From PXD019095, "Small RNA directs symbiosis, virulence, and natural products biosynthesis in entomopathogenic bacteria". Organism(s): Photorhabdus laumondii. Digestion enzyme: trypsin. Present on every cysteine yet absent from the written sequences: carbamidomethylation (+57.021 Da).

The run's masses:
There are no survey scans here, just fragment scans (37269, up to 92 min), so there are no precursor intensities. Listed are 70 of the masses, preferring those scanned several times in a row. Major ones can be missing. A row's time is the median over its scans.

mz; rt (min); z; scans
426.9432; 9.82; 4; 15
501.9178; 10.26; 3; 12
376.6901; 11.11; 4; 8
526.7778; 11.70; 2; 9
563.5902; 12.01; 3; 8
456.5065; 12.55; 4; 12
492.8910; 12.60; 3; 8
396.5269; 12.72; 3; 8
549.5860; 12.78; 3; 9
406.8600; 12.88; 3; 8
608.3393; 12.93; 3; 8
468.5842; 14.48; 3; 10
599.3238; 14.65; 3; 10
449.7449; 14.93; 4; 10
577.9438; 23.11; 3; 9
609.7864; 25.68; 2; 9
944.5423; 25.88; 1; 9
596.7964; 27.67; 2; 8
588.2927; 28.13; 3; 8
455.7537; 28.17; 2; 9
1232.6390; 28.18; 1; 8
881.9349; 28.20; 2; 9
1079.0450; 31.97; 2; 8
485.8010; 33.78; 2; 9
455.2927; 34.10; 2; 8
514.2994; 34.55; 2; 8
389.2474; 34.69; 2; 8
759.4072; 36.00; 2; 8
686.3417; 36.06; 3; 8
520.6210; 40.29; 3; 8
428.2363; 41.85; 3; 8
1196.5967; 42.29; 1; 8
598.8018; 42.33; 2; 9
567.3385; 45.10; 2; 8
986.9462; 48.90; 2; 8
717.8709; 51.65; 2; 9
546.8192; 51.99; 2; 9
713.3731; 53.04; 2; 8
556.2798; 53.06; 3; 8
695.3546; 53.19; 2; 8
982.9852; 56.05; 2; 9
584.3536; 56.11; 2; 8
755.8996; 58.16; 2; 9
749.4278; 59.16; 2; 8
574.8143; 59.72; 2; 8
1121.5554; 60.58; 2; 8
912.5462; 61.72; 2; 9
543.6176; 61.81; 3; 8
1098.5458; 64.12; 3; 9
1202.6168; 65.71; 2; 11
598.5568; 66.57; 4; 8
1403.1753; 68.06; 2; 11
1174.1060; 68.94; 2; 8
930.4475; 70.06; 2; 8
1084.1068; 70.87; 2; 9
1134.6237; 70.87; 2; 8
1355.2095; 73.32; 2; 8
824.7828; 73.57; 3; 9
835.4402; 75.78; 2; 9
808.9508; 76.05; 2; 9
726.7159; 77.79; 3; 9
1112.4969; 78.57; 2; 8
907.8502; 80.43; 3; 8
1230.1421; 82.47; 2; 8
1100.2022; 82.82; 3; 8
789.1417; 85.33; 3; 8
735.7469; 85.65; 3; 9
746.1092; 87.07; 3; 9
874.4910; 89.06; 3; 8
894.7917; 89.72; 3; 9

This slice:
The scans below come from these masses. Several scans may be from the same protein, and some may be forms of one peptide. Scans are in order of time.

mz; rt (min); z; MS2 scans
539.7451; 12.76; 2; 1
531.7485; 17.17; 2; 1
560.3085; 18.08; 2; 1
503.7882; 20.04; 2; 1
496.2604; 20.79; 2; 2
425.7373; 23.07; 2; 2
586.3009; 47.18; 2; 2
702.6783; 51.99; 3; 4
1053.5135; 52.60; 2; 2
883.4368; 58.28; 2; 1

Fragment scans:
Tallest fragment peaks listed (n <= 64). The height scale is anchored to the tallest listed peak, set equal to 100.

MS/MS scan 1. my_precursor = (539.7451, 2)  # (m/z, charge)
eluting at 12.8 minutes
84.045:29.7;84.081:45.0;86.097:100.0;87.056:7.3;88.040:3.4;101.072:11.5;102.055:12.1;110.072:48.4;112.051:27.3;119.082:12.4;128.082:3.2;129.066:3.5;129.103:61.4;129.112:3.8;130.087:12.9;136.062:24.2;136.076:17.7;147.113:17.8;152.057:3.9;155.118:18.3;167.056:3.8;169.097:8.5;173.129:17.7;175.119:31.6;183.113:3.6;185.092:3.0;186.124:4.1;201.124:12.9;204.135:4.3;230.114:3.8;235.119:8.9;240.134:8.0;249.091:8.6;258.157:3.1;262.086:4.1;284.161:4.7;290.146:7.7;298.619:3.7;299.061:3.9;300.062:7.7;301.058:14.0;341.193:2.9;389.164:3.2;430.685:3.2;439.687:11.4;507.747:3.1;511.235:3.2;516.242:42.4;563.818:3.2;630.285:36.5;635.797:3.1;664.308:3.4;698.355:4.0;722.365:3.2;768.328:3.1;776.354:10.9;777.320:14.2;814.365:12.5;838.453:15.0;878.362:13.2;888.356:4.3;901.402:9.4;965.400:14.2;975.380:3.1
Top candidate: LSTM(ox)NPEDR (99%)
Assignments:
84.045:29.7 immonium E-H2O;84.081:45.0 ?;86.097:100.0 immonium L/I;87.056:7.3 immonium N;88.040:3.4 immonium D;101.072:11.5 ?;102.055:12.1 immonium E;110.072:48.4 ?;112.051:27.3 ?;119.082:12.4 ?;128.082:3.2 ?;129.066:3.5 ?;129.103:61.4 ?;129.112:3.8 immonium R;130.087:12.9 ?;136.062:24.2 ?;136.076:17.7 ?;147.113:17.8 ?;152.057:3.9 ?;155.118:18.3 ?;167.056:3.8 ?;169.097:8.5 ?;173.129:17.7 a2+;175.119:31.6 y1+;183.113:3.6 b2-H2O+;185.092:3.0 ?;186.124:4.1 ?;201.124:12.9 b2+;204.135:4.3 ?;230.114:3.8 ?;235.119:8.9 ?;240.134:8.0 ?;249.091:8.6 ?;258.157:3.1 ?;262.086:4.1 ?;284.161:4.7 b3-H2O+;290.146:7.7 y2+;298.619:3.7 ?;299.061:3.9 ?;300.062:7.7 ?;301.058:14.0 ?;341.193:2.9 ?;389.164:3.2 y6++;430.685:3.2 y7-H2O++;439.687:11.4 y7++;507.747:3.1 precursor-CH4SO++;511.235:3.2 ?;516.242:42.4 y4+;563.818:3.2 ?;630.285:36.5 y5+;635.797:3.1 ?;664.308:3.4 ?;698.355:4.0 ?;722.365:3.2 ?;768.328:3.1 ?;776.354:10.9 ?;777.320:14.2 y6+;814.365:12.5 y7-CH4SO+;838.453:15.0 ?;878.362:13.2 y7+;888.356:4.3 ?;901.402:9.4 y8-CH4SO+;965.400:14.2 y8+;975.380:3.1 ?

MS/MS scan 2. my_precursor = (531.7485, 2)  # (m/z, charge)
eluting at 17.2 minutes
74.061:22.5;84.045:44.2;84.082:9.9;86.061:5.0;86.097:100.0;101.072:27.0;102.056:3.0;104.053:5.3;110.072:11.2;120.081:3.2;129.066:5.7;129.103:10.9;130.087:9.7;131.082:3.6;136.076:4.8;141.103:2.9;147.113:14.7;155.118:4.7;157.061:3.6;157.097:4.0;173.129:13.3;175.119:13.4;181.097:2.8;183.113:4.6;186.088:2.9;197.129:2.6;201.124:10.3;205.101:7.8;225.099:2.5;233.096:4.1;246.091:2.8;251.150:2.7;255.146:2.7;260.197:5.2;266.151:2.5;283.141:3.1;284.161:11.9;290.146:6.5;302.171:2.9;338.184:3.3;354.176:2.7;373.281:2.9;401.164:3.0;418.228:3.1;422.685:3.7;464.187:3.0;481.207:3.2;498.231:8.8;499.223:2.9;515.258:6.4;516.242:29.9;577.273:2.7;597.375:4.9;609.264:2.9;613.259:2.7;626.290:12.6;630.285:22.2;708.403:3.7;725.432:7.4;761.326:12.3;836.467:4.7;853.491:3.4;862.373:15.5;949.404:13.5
Relative to scan 1, this peptide measures about 15.99 Da lighter. Shared peaks include scan 1's b2+, y1+, y2+, y4+ and y5+. Moved by the same mass: that scan's y6+ to 761.326, y7+ to 862.373, y8+ to 949.404.
Top candidate: LSTMNPEDR (99%)
Assignments:
74.061:22.5 immonium T;84.045:44.2 immonium E-H2O;84.082:9.9 ?;86.061:5.0 ?;86.097:100.0 immonium L/I;101.072:27.0 ?;102.056:3.0 immonium E;104.053:5.3 immonium M;110.072:11.2 ?;120.081:3.2 ?;129.066:5.7 ?;129.103:10.9 ?;130.087:9.7 ?;131.082:3.6 ?;136.076:4.8 ?;141.103:2.9 ?;147.113:14.7 ?;155.118:4.7 ?;157.061:3.6 ?;157.097:4.0 ?;173.129:13.3 a2+;175.119:13.4 y1+;181.097:2.8 ?;183.113:4.6 b2-H2O+;186.088:2.9 ?;197.129:2.6 ?;201.124:10.3 b2+;205.101:7.8 int. TM-CO;225.099:2.5 ?;233.096:4.1 int. TM;246.091:2.8 int. MN;251.150:2.7 ?;255.146:2.7 ?;260.197:5.2 ?;266.151:2.5 ?;283.141:3.1 ?;284.161:11.9 b3-H2O+;290.146:6.5 y2+;302.171:2.9 b3+;338.184:3.3 ?;354.176:2.7 ?;373.281:2.9 ?;401.164:3.0 ?;418.228:3.1 ?;422.685:3.7 y7-H2O++;464.187:3.0 ?;481.207:3.2 ?;498.231:8.8 y4-H2O+;499.223:2.9 ?;515.258:6.4 ?;516.242:29.9 y4+;577.273:2.7 ?;597.375:4.9 ?;609.264:2.9 ?;613.259:2.7 y5-NH3+;626.290:12.6 ?;630.285:22.2 y5+;708.403:3.7 ?;725.432:7.4 ?;761.326:12.3 y6+;836.467:4.7 ?;853.491:3.4 ?;862.373:15.5 y7+;949.404:13.5 y8+

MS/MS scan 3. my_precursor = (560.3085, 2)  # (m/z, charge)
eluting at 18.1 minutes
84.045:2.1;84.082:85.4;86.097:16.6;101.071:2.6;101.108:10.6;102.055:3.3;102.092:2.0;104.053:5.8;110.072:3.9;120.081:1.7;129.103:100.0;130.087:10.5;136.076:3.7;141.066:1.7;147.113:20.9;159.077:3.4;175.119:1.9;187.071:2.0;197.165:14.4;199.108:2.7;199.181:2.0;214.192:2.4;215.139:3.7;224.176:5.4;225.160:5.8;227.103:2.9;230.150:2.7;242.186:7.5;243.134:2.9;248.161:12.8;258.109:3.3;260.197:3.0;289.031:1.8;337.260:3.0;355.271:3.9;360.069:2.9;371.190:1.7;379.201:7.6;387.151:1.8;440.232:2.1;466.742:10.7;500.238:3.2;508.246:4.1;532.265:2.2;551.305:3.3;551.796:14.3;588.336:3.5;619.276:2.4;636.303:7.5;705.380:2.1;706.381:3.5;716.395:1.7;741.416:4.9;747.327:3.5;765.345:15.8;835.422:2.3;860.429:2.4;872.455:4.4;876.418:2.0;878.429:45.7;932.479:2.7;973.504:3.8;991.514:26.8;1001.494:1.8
Top candidate: KLLEQEMTK (99%)
Assignments:
84.045:2.1 immonium E-H2O;84.082:85.4 immonium K-NH3;86.097:16.6 immonium L/I;101.071:2.6 immonium Q;101.108:10.6 a1+;102.055:3.3 immonium E;102.092:2.0 ?;104.053:5.8 immonium M;110.072:3.9 ?;120.081:1.7 ?;129.103:100.0 y1-H2O+;130.087:10.5 y1-NH3+;136.076:3.7 ?;141.066:1.7 ?;147.113:20.9 y1+;159.077:3.4 ?;175.119:1.9 ?;187.071:2.0 ?;197.165:14.4 ?;199.108:2.7 ?;199.181:2.0 ?;214.192:2.4 a2+;215.139:3.7 int. LE-CO;224.176:5.4 b2-H2O+;225.160:5.8 b2-NH3+;227.103:2.9 ?;230.150:2.7 y2-H2O+;242.186:7.5 b2+;243.134:2.9 int. LE;248.161:12.8 y2+;258.109:3.3 int. EQ;260.197:3.0 ?;289.031:1.8 ?;337.260:3.0 b3-H2O+;355.271:3.9 b3+;360.069:2.9 ?;371.190:1.7 int. LEQ;379.201:7.6 y3+;387.151:1.8 int. EQE;440.232:2.1 ?;466.742:10.7 ?;500.238:3.2 int. LEQE;508.246:4.1 y4+;532.265:2.2 ?;551.305:3.3 precursor-H2O++;551.796:14.3 precursor-NH3++;588.336:3.5 ?;619.276:2.4 y5-NH3+;636.303:7.5 y5+;705.380:2.1 ?;706.381:3.5 ?;716.395:1.7 ?;741.416:4.9 b6+;747.327:3.5 ?;765.345:15.8 y6+;835.422:2.3 ?;860.429:2.4 ?;872.455:4.4 b7+;876.418:2.0 ?;878.429:45.7 y7+;932.479:2.7 ?;973.504:3.8 b8+;991.514:26.8 y8+;1001.494:1.8 ?

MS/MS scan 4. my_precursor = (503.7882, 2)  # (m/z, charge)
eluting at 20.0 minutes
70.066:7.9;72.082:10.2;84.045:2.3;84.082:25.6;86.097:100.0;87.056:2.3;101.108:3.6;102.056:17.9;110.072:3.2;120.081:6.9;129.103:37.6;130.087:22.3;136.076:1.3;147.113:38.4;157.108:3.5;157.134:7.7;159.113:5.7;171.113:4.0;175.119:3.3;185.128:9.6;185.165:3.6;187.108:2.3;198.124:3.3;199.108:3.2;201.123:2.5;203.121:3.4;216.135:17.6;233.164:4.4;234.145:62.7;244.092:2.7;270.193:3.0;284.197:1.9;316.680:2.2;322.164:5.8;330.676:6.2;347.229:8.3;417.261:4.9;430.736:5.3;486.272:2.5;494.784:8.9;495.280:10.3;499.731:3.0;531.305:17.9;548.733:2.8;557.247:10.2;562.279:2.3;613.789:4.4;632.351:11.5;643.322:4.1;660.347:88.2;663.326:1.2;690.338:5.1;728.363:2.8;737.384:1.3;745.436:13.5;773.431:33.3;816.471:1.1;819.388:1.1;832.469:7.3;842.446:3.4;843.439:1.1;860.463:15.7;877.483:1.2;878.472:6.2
Top candidate: RIFNEISK (99%)
Assignments:
70.066:7.9 ?;72.082:10.2 ?;84.045:2.3 immonium E-H2O;84.082:25.6 immonium K-NH3;86.097:100.0 immonium L/I;87.056:2.3 immonium N;101.108:3.6 immonium K;102.056:17.9 immonium E;110.072:3.2 ?;120.081:6.9 immonium F;129.103:37.6 y1-H2O+;130.087:22.3 y1-NH3+;136.076:1.3 ?;147.113:38.4 y1+;157.108:3.5 ?;157.134:7.7 ?;159.113:5.7 ?;171.113:4.0 ?;175.119:3.3 ?;185.128:9.6 ?;185.165:3.6 ?;187.108:2.3 ?;198.124:3.3 ?;199.108:3.2 ?;201.123:2.5 int. IS;203.121:3.4 ?;216.135:17.6 y2-H2O+;233.164:4.4 ?;234.145:62.7 y2+;244.092:2.7 int. NE;270.193:3.0 b2+;284.197:1.9 ?;316.680:2.2 ?;322.164:5.8 b5-NH3++;330.676:6.2 b5++;347.229:8.3 y3+;417.261:4.9 b3+;430.736:5.3 b7++;486.272:2.5 ?;494.784:8.9 precursor-H2O++;495.280:10.3 precursor-NH3++;499.731:3.0 ?;531.305:17.9 b4+;548.733:2.8 ?;557.247:10.2 ?;562.279:2.3 ?;613.789:4.4 ?;632.351:11.5 a5+;643.322:4.1 b5-NH3+;660.347:88.2 b5+;663.326:1.2 ?;690.338:5.1 ?;728.363:2.8 ?;737.384:1.3 y6+;745.436:13.5 a6+;773.431:33.3 b6+;816.471:1.1 ?;819.388:1.1 ?;832.469:7.3 a7+;842.446:3.4 b7-H2O+;843.439:1.1 b7-NH3+;860.463:15.7 b7+;877.483:1.2 ?;878.472:6.2 ?

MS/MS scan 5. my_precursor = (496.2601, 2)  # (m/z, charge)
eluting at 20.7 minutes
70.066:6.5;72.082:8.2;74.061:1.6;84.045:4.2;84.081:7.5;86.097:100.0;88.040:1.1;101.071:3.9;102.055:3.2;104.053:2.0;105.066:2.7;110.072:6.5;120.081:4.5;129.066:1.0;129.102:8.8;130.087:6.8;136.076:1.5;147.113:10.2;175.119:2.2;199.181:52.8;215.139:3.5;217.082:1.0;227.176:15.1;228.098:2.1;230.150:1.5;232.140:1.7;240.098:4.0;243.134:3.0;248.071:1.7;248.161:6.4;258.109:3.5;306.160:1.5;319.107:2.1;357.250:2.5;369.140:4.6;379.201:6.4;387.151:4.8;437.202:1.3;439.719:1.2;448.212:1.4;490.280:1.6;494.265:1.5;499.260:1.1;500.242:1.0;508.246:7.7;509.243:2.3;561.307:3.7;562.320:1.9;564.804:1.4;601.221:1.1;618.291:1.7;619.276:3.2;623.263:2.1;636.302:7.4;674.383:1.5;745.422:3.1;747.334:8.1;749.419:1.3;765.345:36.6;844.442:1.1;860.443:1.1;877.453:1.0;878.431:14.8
Compared with scan 3, this peptide measures about 128.10 Da lighter. Shared peaks include that scan's y1+, y2+, y3+, y4+, y5+, y6+ and y7+. Shifted by that mass: scan 3's b3+ to 227.176 (b2+ here).
Top candidate: LLEQEMTK (99%)
Assignments:
70.066:6.5 ?;72.082:8.2 ?;74.061:1.6 immonium T;84.045:4.2 immonium E-H2O;84.081:7.5 immonium K-NH3;86.097:100.0 immonium L/I;88.040:1.1 ?;101.071:3.9 immonium Q;102.055:3.2 immonium E;104.053:2.0 immonium M;105.066:2.7 ?;110.072:6.5 ?;120.081:4.5 ?;129.066:1.0 ?;129.102:8.8 y1-H2O+;130.087:6.8 y1-NH3+;136.076:1.5 ?;147.113:10.2 y1+;175.119:2.2 ?;199.181:52.8 a2+;215.139:3.5 int. LE-CO;217.082:1.0 ?;227.176:15.1 b2+;228.098:2.1 ?;230.150:1.5 y2-H2O+;232.140:1.7 ?;240.098:4.0 int. EQ-H2O;243.134:3.0 int. LE;248.071:1.7 ?;248.161:6.4 y2+;258.109:3.5 int. EQ;306.160:1.5 ?;319.107:2.1 ?;357.250:2.5 ?;369.140:4.6 int. EQE-H2O;379.201:6.4 y3+;387.151:4.8 int. EQE;437.202:1.3 ?;439.719:1.2 y7++;448.212:1.4 ?;490.280:1.6 ?;494.265:1.5 ?;499.260:1.1 ?;500.242:1.0 int. LEQE;508.246:7.7 y4+;509.243:2.3 y4+ isotope;561.307:3.7 ?;562.320:1.9 ?;564.804:1.4 ?;601.221:1.1 ?;618.291:1.7 y5-H2O+;619.276:3.2 y5-NH3+;623.263:2.1 ?;636.302:7.4 y5+;674.383:1.5 ?;745.422:3.1 ?;747.334:8.1 y6-H2O+;749.419:1.3 ?;765.345:36.6 y6+;844.442:1.1 ?;860.443:1.1 ?;877.453:1.0 ?;878.431:14.8 y7+
Looks chimeric with: SCALITDGR (2+, m/z 496.75): y1+ 175.119, y2+ 232.140, b2+ 248.071, b3+ 319.107, y4+ 448.212, y5+ 561.307, y6+ 674.383, y7+ 745.422

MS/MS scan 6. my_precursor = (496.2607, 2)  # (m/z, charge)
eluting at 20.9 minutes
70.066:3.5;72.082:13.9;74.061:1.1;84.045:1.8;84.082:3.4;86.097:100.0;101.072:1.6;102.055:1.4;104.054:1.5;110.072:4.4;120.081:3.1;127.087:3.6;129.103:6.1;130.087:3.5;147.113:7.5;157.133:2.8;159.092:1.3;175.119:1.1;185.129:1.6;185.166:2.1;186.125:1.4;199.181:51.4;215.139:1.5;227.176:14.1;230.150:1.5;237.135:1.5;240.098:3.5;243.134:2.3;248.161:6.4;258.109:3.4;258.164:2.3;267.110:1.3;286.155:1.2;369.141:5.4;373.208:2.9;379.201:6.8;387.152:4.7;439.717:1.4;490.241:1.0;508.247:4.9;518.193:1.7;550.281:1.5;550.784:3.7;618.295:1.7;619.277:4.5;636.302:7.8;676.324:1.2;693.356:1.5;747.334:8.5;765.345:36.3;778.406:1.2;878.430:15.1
Same precursor as scan 5 and at about the same time. Recurring here: scan 5's y1+, y2+, y3+, y4+, y5+, y6+, y7+ and y7++.
Top candidate: LLEQEMTK (99%)
Assignments:
70.066:3.5 ?;72.082:13.9 ?;74.061:1.1 immonium T;84.045:1.8 immonium E-H2O;84.082:3.4 immonium K-NH3;86.097:100.0 immonium L/I;101.072:1.6 immonium Q;102.055:1.4 immonium E;104.054:1.5 immonium M;110.072:4.4 ?;120.081:3.1 ?;127.087:3.6 ?;129.103:6.1 y1-H2O+;130.087:3.5 y1-NH3+;147.113:7.5 y1+;157.133:2.8 ?;159.092:1.3 ?;175.119:1.1 ?;185.129:1.6 ?;185.166:2.1 ?;186.125:1.4 ?;199.181:51.4 a2+;215.139:1.5 int. LE-CO;227.176:14.1 b2+;230.150:1.5 y2-H2O+;237.135:1.5 ?;240.098:3.5 int. EQ-H2O;243.134:2.3 int. LE;248.161:6.4 y2+;258.109:3.4 int. EQ;258.164:2.3 ?;267.110:1.3 ?;286.155:1.2 ?;369.141:5.4 int. EQE-H2O;373.208:2.9 ?;379.201:6.8 y3+;387.152:4.7 int. EQE;439.717:1.4 y7++;490.241:1.0 y4-H2O+;508.247:4.9 y4+;518.193:1.7 int. EQEM;550.281:1.5 ?;550.784:3.7 ?;618.295:1.7 y5-H2O+;619.277:4.5 y5-NH3+;636.302:7.8 y5+;676.324:1.2 ?;693.356:1.5 ?;747.334:8.5 y6-H2O+;765.345:36.3 y6+;778.406:1.2 ?;878.430:15.1 y7+

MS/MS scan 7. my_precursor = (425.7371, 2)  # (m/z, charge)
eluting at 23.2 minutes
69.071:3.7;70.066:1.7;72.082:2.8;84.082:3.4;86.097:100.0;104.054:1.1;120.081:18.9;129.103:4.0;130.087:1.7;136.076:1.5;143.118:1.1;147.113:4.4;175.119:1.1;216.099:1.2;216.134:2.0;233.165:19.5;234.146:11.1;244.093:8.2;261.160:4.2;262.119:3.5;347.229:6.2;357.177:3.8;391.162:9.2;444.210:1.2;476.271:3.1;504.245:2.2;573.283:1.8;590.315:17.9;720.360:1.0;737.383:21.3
Against scan 4, the neutral mass is about 156.10 Da lighter. Recurring here: that scan's y1+, y2+, y3+ and y6+. Shifted by that mass: scan 4's b3+ to 261.160 (b2+ here), b5+ to 504.245 (b4+ here).
Top candidate: IFNEISK (99%)
Assignments:
69.071:3.7 ?;70.066:1.7 ?;72.082:2.8 ?;84.082:3.4 immonium K-NH3;86.097:100.0 immonium L/I;104.054:1.1 ?;120.081:18.9 immonium F;129.103:4.0 y1-H2O+;130.087:1.7 y1-NH3+;136.076:1.5 ?;143.118:1.1 ?;147.113:4.4 y1+;175.119:1.1 ?;216.099:1.2 int. NE-CO;216.134:2.0 y2-H2O+;233.165:19.5 a2+;234.146:11.1 y2+;244.093:8.2 int. NE;261.160:4.2 b2+;262.119:3.5 int. FN;347.229:6.2 y3+;357.177:3.8 int. NEI;391.162:9.2 int. FNE;444.210:1.2 int. NEIS;476.271:3.1 y4+;504.245:2.2 b4+;573.283:1.8 y5-NH3+;590.315:17.9 y5+;720.360:1.0 y6-NH3+;737.383:21.3 y6+

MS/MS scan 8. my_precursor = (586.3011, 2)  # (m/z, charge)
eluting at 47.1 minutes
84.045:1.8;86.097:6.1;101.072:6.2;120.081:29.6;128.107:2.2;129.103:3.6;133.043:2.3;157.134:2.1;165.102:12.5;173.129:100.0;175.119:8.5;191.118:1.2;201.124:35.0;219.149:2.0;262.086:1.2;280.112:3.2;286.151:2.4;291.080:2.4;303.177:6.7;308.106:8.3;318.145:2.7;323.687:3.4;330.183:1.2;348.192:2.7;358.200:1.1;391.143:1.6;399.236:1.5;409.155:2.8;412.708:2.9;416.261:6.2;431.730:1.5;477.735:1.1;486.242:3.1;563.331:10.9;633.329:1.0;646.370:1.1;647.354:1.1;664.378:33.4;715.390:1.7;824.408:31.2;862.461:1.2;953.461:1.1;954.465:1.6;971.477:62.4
Top candidate: TVFCTFLQR (99%)
Assignments:
84.045:1.8 immonium Q-NH3;86.097:6.1 immonium L/I;101.072:6.2 immonium Q;120.081:29.6 immonium F;128.107:2.2 ?;129.103:3.6 ?;133.043:2.3 immonium C(cam);157.134:2.1 ?;165.102:12.5 ?;173.129:100.0 a2+;175.119:8.5 y1+;191.118:1.2 ?;201.124:35.0 b2+;219.149:2.0 ?;262.086:1.2 int. CT;280.112:3.2 int. FC-CO;286.151:2.4 y2-NH3+;291.080:2.4 ?;303.177:6.7 y2+;308.106:8.3 int. FC;318.145:2.7 ?;323.687:3.4 y5-H2O++;330.183:1.2 b3-H2O+;348.192:2.7 b3+;358.200:1.1 ?;391.143:1.6 int. FCT-H2O;399.236:1.5 y3-NH3+;409.155:2.8 int. FCT;412.708:2.9 y6++;416.261:6.2 y3+;431.730:1.5 ?;477.735:1.1 ?;486.242:3.1 y7++;563.331:10.9 y4+;633.329:1.0 ?;646.370:1.1 y5-H2O+;647.354:1.1 y5-NH3+;664.378:33.4 y5+;715.390:1.7 ?;824.408:31.2 y6+;862.461:1.2 ?;953.461:1.1 y7-H2O+;954.465:1.6 ?;971.477:62.4 y7+

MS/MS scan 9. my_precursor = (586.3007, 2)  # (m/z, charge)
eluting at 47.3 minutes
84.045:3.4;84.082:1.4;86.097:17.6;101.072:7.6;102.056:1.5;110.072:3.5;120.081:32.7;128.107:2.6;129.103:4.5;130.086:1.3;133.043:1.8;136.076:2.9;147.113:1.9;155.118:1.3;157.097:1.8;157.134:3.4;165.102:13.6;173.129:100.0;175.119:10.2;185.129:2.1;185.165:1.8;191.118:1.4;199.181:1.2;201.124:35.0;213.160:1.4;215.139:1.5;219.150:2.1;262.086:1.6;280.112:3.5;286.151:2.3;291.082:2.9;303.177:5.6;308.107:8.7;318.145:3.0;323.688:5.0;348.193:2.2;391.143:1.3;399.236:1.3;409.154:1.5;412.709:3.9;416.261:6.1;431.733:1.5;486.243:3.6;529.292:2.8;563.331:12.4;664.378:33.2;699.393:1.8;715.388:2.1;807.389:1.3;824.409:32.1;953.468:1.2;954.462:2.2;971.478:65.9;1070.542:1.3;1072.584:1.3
Same precursor as scan 8 and at about the same time. Shared peaks include that scan's y2+, y3+, y4+, y5+, y6+, y6++, y7+ and y7++.
Top candidate: TVFCTFLQR (99%)
Assignments:
84.045:3.4 immonium Q-NH3;84.082:1.4 ?;86.097:17.6 immonium L/I;101.072:7.6 immonium Q;102.056:1.5 ?;110.072:3.5 ?;120.081:32.7 immonium F;128.107:2.6 ?;129.103:4.5 ?;130.086:1.3 ?;133.043:1.8 immonium C(cam);136.076:2.9 ?;147.113:1.9 ?;155.118:1.3 ?;157.097:1.8 ?;157.134:3.4 ?;165.102:13.6 ?;173.129:100.0 a2+;175.119:10.2 y1+;185.129:2.1 ?;185.165:1.8 ?;191.118:1.4 ?;199.181:1.2 ?;201.124:35.0 b2+;213.160:1.4 ?;215.139:1.5 ?;219.150:2.1 ?;262.086:1.6 int. CT;280.112:3.5 int. FC-CO;286.151:2.3 y2-NH3+;291.082:2.9 ?;303.177:5.6 y2+;308.107:8.7 int. FC;318.145:3.0 ?;323.688:5.0 y5-H2O++;348.193:2.2 b3+;391.143:1.3 int. FCT-H2O;399.236:1.3 y3-NH3+;409.154:1.5 int. FCT;412.709:3.9 y6++;416.261:6.1 y3+;431.733:1.5 ?;486.243:3.6 y7++;529.292:2.8 ?;563.331:12.4 y4+;664.378:33.2 y5+;699.393:1.8 ?;715.388:2.1 ?;807.389:1.3 y6-NH3+;824.409:32.1 y6+;953.468:1.2 y7-H2O+;954.462:2.2 ?;971.478:65.9 y7+;1070.542:1.3 y8+;1072.584:1.3 ?

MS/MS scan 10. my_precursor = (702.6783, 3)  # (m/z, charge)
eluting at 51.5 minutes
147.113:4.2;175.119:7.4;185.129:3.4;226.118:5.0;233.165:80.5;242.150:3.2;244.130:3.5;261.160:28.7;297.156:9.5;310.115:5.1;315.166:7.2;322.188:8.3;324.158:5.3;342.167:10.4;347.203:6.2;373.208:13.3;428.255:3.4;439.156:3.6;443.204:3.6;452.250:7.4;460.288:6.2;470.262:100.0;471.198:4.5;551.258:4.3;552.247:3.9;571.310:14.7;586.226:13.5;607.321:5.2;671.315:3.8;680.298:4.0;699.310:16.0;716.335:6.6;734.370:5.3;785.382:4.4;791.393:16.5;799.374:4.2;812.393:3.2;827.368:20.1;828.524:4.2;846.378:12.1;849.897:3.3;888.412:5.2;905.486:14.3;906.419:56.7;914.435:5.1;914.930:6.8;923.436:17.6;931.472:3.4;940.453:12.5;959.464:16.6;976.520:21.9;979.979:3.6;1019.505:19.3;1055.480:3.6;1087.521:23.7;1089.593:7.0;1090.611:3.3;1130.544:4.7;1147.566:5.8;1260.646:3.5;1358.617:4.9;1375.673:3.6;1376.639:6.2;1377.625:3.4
Top candidate: FLFEGHDIQIDGYTPPEK (99%)
Assignments:
147.113:4.2 y1+;175.119:7.4 ?;185.129:3.4 ?;226.118:5.0 ?;233.165:80.5 a2+;242.150:3.2 int. IQ;244.130:3.5 ?;261.160:28.7 b2+;297.156:9.5 ?;310.115:5.1 int. GHD;315.166:7.2 ?;322.188:8.3 ?;324.158:5.3 int. PPE;342.167:10.4 ?;347.203:6.2 ?;373.208:13.3 y3+;428.255:3.4 ?;439.156:3.6 int. EGHD;443.204:3.6 ?;452.250:7.4 y4-H2O+;460.288:6.2 ?;470.262:100.0 y4+;471.198:4.5 int. FEGH;551.258:4.3 ?;552.247:3.9 ?;571.310:14.7 y5+;586.226:13.5 ?;607.321:5.2 ?;671.315:3.8 ?;680.298:4.0 ?;699.310:16.0 ?;716.335:6.6 ?;734.370:5.3 y6+;785.382:4.4 y14++;791.393:16.5 y7+;799.374:4.2 ?;812.393:3.2 ?;827.368:20.1 ?;828.524:4.2 ?;846.378:12.1 b7+;849.897:3.3 y15++;888.412:5.2 y8-H2O+;905.486:14.3 ?;906.419:56.7 y8+;914.435:5.1 y16-H2O++;914.930:6.8 y16-NH3++;923.436:17.6 y16++;931.472:3.4 a8+;940.453:12.5 ?;959.464:16.6 b8+;976.520:21.9 ?;979.979:3.6 y17++;1019.505:19.3 y9+;1055.480:3.6 ?;1087.521:23.7 b9+;1089.593:7.0 ?;1090.611:3.3 ?;1130.544:4.7 y10-NH3+;1147.566:5.8 y10+;1260.646:3.5 y11+;1358.617:4.9 ?;1375.673:3.6 y12+;1376.639:6.2 ?;1377.625:3.4 ?

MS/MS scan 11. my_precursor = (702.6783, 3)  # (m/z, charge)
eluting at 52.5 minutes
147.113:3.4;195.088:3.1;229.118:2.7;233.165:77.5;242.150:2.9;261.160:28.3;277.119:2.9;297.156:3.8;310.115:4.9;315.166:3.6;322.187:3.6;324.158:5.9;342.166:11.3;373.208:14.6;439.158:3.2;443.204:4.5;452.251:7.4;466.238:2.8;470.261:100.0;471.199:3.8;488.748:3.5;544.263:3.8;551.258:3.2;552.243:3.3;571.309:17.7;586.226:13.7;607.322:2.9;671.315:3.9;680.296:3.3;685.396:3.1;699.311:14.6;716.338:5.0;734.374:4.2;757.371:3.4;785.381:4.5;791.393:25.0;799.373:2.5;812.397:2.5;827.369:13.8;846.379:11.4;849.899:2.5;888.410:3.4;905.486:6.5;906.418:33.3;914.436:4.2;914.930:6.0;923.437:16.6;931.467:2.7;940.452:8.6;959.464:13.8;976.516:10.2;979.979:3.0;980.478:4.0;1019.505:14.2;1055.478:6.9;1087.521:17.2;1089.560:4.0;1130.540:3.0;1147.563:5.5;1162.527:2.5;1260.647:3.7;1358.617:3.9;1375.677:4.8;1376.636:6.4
The same precursor as scan 10. The peaks in common include scan 10's y9+, y10+, y11+, y12+, y14++, y15++, y16++ and y17++.
Top candidate: FLFEGHDIQIDGYTPPEK (99%)
Assignments:
147.113:3.4 y1+;195.088:3.1 int. GH;229.118:2.7 int. DI;233.165:77.5 a2+;242.150:2.9 int. IQ;261.160:28.3 b2+;277.119:2.9 int. FE;297.156:3.8 ?;310.115:4.9 int. GHD;315.166:3.6 ?;322.187:3.6 ?;324.158:5.9 int. PPE;342.166:11.3 ?;373.208:14.6 y3+;439.158:3.2 int. EGHD;443.204:4.5 ?;452.251:7.4 y4-H2O+;466.238:2.8 ?;470.261:100.0 y4+;471.199:3.8 int. FEGH;488.748:3.5 ?;544.263:3.8 b9++;551.258:3.2 ?;552.243:3.3 ?;571.309:17.7 y5+;586.226:13.7 ?;607.322:2.9 ?;671.315:3.9 ?;680.296:3.3 ?;685.396:3.1 ?;699.311:14.6 ?;716.338:5.0 ?;734.374:4.2 y6+;757.371:3.4 ?;785.381:4.5 y14++;791.393:25.0 y7+;799.373:2.5 ?;812.397:2.5 ?;827.369:13.8 ?;846.379:11.4 b7+;849.899:2.5 y15++;888.410:3.4 y8-H2O+;905.486:6.5 ?;906.418:33.3 y8+;914.436:4.2 y16-H2O++;914.930:6.0 y16-NH3++;923.437:16.6 y16++;931.467:2.7 a8+;940.452:8.6 ?;959.464:13.8 b8+;976.516:10.2 ?;979.979:3.0 y17++;980.478:4.0 y17++ isotope;1019.505:14.2 y9+;1055.478:6.9 ?;1087.521:17.2 b9+;1089.560:4.0 ?;1130.540:3.0 y10-NH3+;1147.563:5.5 y10+;1162.527:2.5 ?;1260.647:3.7 y11+;1358.617:3.9 ?;1375.677:4.8 y12+;1376.636:6.4 ?

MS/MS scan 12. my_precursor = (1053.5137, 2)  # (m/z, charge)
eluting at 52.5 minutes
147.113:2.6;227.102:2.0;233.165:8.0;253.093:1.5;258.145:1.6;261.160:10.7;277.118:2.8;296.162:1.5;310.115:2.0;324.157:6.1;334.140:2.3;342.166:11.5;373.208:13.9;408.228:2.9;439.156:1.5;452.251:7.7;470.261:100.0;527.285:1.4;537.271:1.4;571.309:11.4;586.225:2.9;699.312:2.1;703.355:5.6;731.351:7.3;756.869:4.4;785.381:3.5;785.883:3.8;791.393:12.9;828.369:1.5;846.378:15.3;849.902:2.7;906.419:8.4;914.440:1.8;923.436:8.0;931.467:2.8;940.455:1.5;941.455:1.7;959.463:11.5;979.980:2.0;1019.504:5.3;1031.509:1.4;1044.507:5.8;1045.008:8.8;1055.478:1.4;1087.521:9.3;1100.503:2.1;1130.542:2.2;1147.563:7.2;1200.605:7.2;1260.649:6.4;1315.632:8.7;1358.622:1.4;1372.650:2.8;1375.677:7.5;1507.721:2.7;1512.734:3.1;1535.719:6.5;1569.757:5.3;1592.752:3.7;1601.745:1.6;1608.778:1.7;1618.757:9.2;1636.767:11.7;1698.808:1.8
The same neutral mass as scan 10, at another charge. The peaks in common include that scan's y9+, y10+, y11+, y12+, y14++, y15++, y16++ and y17++.
Top candidate: FLFEGHDIQIDGYTPPEK (99%)
Assignments:
147.113:2.6 y1+;227.102:2.0 int. PE;233.165:8.0 a2+;253.093:1.5 int. HD;258.145:1.6 y2-H2O+;261.160:10.7 b2+;277.118:2.8 int. FE;296.162:1.5 int. TPP;310.115:2.0 int. GHD;324.157:6.1 int. PPE;334.140:2.3 int. FEG;342.166:11.5 ?;373.208:13.9 y3+;408.228:2.9 b3+;439.156:1.5 int. EGHD;452.251:7.7 y4-H2O+;470.261:100.0 y4+;527.285:1.4 ?;537.271:1.4 b4+;571.309:11.4 y5+;586.225:2.9 ?;699.312:2.1 ?;703.355:5.6 a6+;731.351:7.3 b6+;756.869:4.4 y13++;785.381:3.5 y14++;785.883:3.8 y14++ isotope;791.393:12.9 y7+;828.369:1.5 b7-H2O+;846.378:15.3 b7+;849.902:2.7 y15++;906.419:8.4 y8+;914.440:1.8 y16-H2O++;923.436:8.0 y16++;931.467:2.8 a8+;940.455:1.5 ?;941.455:1.7 b8-H2O+;959.463:11.5 b8+;979.980:2.0 y17++;1019.504:5.3 y9+;1031.509:1.4 ?;1044.507:5.8 precursor-H2O++;1045.008:8.8 precursor-NH3++;1055.478:1.4 ?;1087.521:9.3 b9+;1100.503:2.1 ?;1130.542:2.2 y10-NH3+;1147.563:7.2 y10+;1200.605:7.2 b10+;1260.649:6.4 y11+;1315.632:8.7 b11+;1358.622:1.4 ?;1372.650:2.8 b12+;1375.677:7.5 y12+;1507.721:2.7 a13+;1512.734:3.1 y13+;1535.719:6.5 b13+;1569.757:5.3 y14+;1592.752:3.7 ?;1601.745:1.6 ?;1608.778:1.7 a14+;1618.757:9.2 b14-H2O+;1636.767:11.7 b14+;1698.808:1.8 y15+

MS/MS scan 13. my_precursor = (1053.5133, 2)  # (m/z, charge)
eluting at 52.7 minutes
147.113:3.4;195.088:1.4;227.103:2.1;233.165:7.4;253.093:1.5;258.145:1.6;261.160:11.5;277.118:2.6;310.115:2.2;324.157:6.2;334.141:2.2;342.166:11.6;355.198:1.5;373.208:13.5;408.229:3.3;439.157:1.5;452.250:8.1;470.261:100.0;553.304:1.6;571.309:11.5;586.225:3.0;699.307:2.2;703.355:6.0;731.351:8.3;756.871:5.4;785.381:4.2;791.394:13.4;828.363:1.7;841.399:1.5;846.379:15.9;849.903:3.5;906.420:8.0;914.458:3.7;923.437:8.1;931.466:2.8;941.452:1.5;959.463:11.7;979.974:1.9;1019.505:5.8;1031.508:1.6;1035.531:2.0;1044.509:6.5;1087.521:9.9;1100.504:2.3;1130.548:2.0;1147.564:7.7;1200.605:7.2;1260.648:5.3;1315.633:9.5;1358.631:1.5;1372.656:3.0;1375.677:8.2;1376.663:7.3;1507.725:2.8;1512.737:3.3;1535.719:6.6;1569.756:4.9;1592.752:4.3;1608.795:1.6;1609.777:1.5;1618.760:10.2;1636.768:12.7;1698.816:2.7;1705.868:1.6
Same precursor as scan 12 and at about the same time. The peaks in common include that scan's y12+, y13+, y13++, y14+, y14++, y15++, y16++ and y17++.
Top candidate: FLFEGHDIQIDGYTPPEK (99%)
Assignments:
147.113:3.4 y1+;195.088:1.4 int. GH;227.103:2.1 int. PE;233.165:7.4 a2+;253.093:1.5 int. HD;258.145:1.6 y2-H2O+;261.160:11.5 b2+;277.118:2.6 int. FE;310.115:2.2 int. GHD;324.157:6.2 int. PPE;334.141:2.2 int. FEG;342.166:11.6 ?;355.198:1.5 y3-H2O+;373.208:13.5 y3+;408.229:3.3 b3+;439.157:1.5 int. EGHD;452.250:8.1 y4-H2O+;470.261:100.0 y4+;553.304:1.6 y5-H2O+;571.309:11.5 y5+;586.225:3.0 ?;699.307:2.2 ?;703.355:6.0 a6+;731.351:8.3 b6+;756.871:5.4 y13++;785.381:4.2 y14++;791.394:13.4 y7+;828.363:1.7 b7-H2O+;841.399:1.5 ?;846.379:15.9 b7+;849.903:3.5 y15++;906.420:8.0 y8+;914.458:3.7 ?;923.437:8.1 y16++;931.466:2.8 a8+;941.452:1.5 b8-H2O+;959.463:11.7 b8+;979.974:1.9 y17++;1019.505:5.8 y9+;1031.508:1.6 ?;1035.531:2.0 ?;1044.509:6.5 precursor-H2O++;1087.521:9.9 b9+;1100.504:2.3 ?;1130.548:2.0 y10-NH3+;1147.564:7.7 y10+;1200.605:7.2 b10+;1260.648:5.3 y11+;1315.633:9.5 b11+;1358.631:1.5 ?;1372.656:3.0 b12+;1375.677:8.2 y12+;1376.663:7.3 y12+ isotope;1507.725:2.8 a13+;1512.737:3.3 y13+;1535.719:6.6 b13+;1569.756:4.9 y14+;1592.752:4.3 ?;1608.795:1.6 ?;1609.777:1.5 ?;1618.760:10.2 b14-H2O+;1636.768:12.7 b14+;1698.816:2.7 ?;1705.868:1.6 ?

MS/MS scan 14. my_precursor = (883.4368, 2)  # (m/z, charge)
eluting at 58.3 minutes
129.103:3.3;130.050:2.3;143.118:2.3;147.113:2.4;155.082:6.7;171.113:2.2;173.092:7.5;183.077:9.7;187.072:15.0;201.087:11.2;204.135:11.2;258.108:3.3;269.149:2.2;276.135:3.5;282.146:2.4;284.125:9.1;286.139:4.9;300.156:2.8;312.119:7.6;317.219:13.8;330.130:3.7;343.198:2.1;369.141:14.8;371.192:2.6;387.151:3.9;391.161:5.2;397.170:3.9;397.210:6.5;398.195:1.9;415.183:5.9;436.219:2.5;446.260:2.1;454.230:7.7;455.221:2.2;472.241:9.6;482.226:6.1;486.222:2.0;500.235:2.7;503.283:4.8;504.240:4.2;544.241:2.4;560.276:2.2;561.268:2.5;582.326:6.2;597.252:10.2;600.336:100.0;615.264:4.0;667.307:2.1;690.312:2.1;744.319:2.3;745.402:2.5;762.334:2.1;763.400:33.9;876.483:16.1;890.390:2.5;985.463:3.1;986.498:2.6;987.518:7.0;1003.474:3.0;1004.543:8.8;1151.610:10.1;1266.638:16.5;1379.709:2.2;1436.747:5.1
Top candidate: EAEGLDFQLYPGELGK (99%)
Assignments:
129.103:3.3 y1-H2O+;130.050:2.3 ?;143.118:2.3 int. GL-CO;147.113:2.4 y1+;155.082:6.7 int. PG;171.113:2.2 int. GL;173.092:7.5 a2+;183.077:9.7 b2-H2O+;187.072:15.0 int. EG;201.087:11.2 b2+;204.135:11.2 y2+;258.108:3.3 int. AEG;269.149:2.2 ?;276.135:3.5 int. FQ;282.146:2.4 int. EGL-H2O;284.125:9.1 int. PGE;286.139:4.9 int. GLD;300.156:2.8 int. EGL;312.119:7.6 b3-H2O+;317.219:13.8 y3+;330.130:3.7 b3+;343.198:2.1 ?;369.141:14.8 b4-H2O+;371.192:2.6 int. AEGL;387.151:3.9 b4+;391.161:5.2 int. DFQ;397.170:3.9 ?;397.210:6.5 int. PGEL;398.195:1.9 ?;415.183:5.9 int. EGLD;436.219:2.5 ?;446.260:2.1 y4+;454.230:7.7 int. PGELG;455.221:2.2 ?;472.241:9.6 a5+;482.226:6.1 b5-H2O+;486.222:2.0 ?;500.235:2.7 b5+;503.283:4.8 y5+;504.240:4.2 int. LDFQ;544.241:2.4 ?;560.276:2.2 ?;561.268:2.5 ?;582.326:6.2 y6-H2O+;597.252:10.2 b6-H2O+;600.336:100.0 y6+;615.264:4.0 b6+;667.307:2.1 ?;690.312:2.1 ?;744.319:2.3 b7-H2O+;745.402:2.5 ?;762.334:2.1 b7+;763.400:33.9 y7+;876.483:16.1 y8+;890.390:2.5 b8+;985.463:3.1 b9-H2O+;986.498:2.6 ?;987.518:7.0 y9-NH3+;1003.474:3.0 b9+;1004.543:8.8 y9+;1151.610:10.1 y10+;1266.638:16.5 y11+;1379.709:2.2 ?;1436.747:5.1 y13+

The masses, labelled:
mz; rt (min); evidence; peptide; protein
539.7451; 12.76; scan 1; LSTM(ox)NPEDR; plu1168
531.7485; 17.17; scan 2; LSTMNPEDR; plu1168
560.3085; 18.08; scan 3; KLLEQEMTK; plu1168
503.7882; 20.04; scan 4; RIFNEISK; plu1168
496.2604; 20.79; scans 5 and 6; LLEQEMTK; plu1168
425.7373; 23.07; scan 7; IFNEISK; plu1168
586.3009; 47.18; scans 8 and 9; TVFCTFLQR; plu1168
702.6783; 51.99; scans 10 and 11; FLFEGHDIQIDGYTPPEK; plu1168
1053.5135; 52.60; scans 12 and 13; FLFEGHDIQIDGYTPPEK; plu1168
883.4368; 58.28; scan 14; EAEGLDFQLYPGELGK; plu1168

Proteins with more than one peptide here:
- Scans 1, 2, 3, 4, 5, 6, 7, 8, 9, 10, 11, 12, 13 and 14: 8 peptides of Probable Fe(2+)-trafficking protein (plu1168, Q7N7I1). These scans cover residues 4-36 and 55-90 of its 90 residues.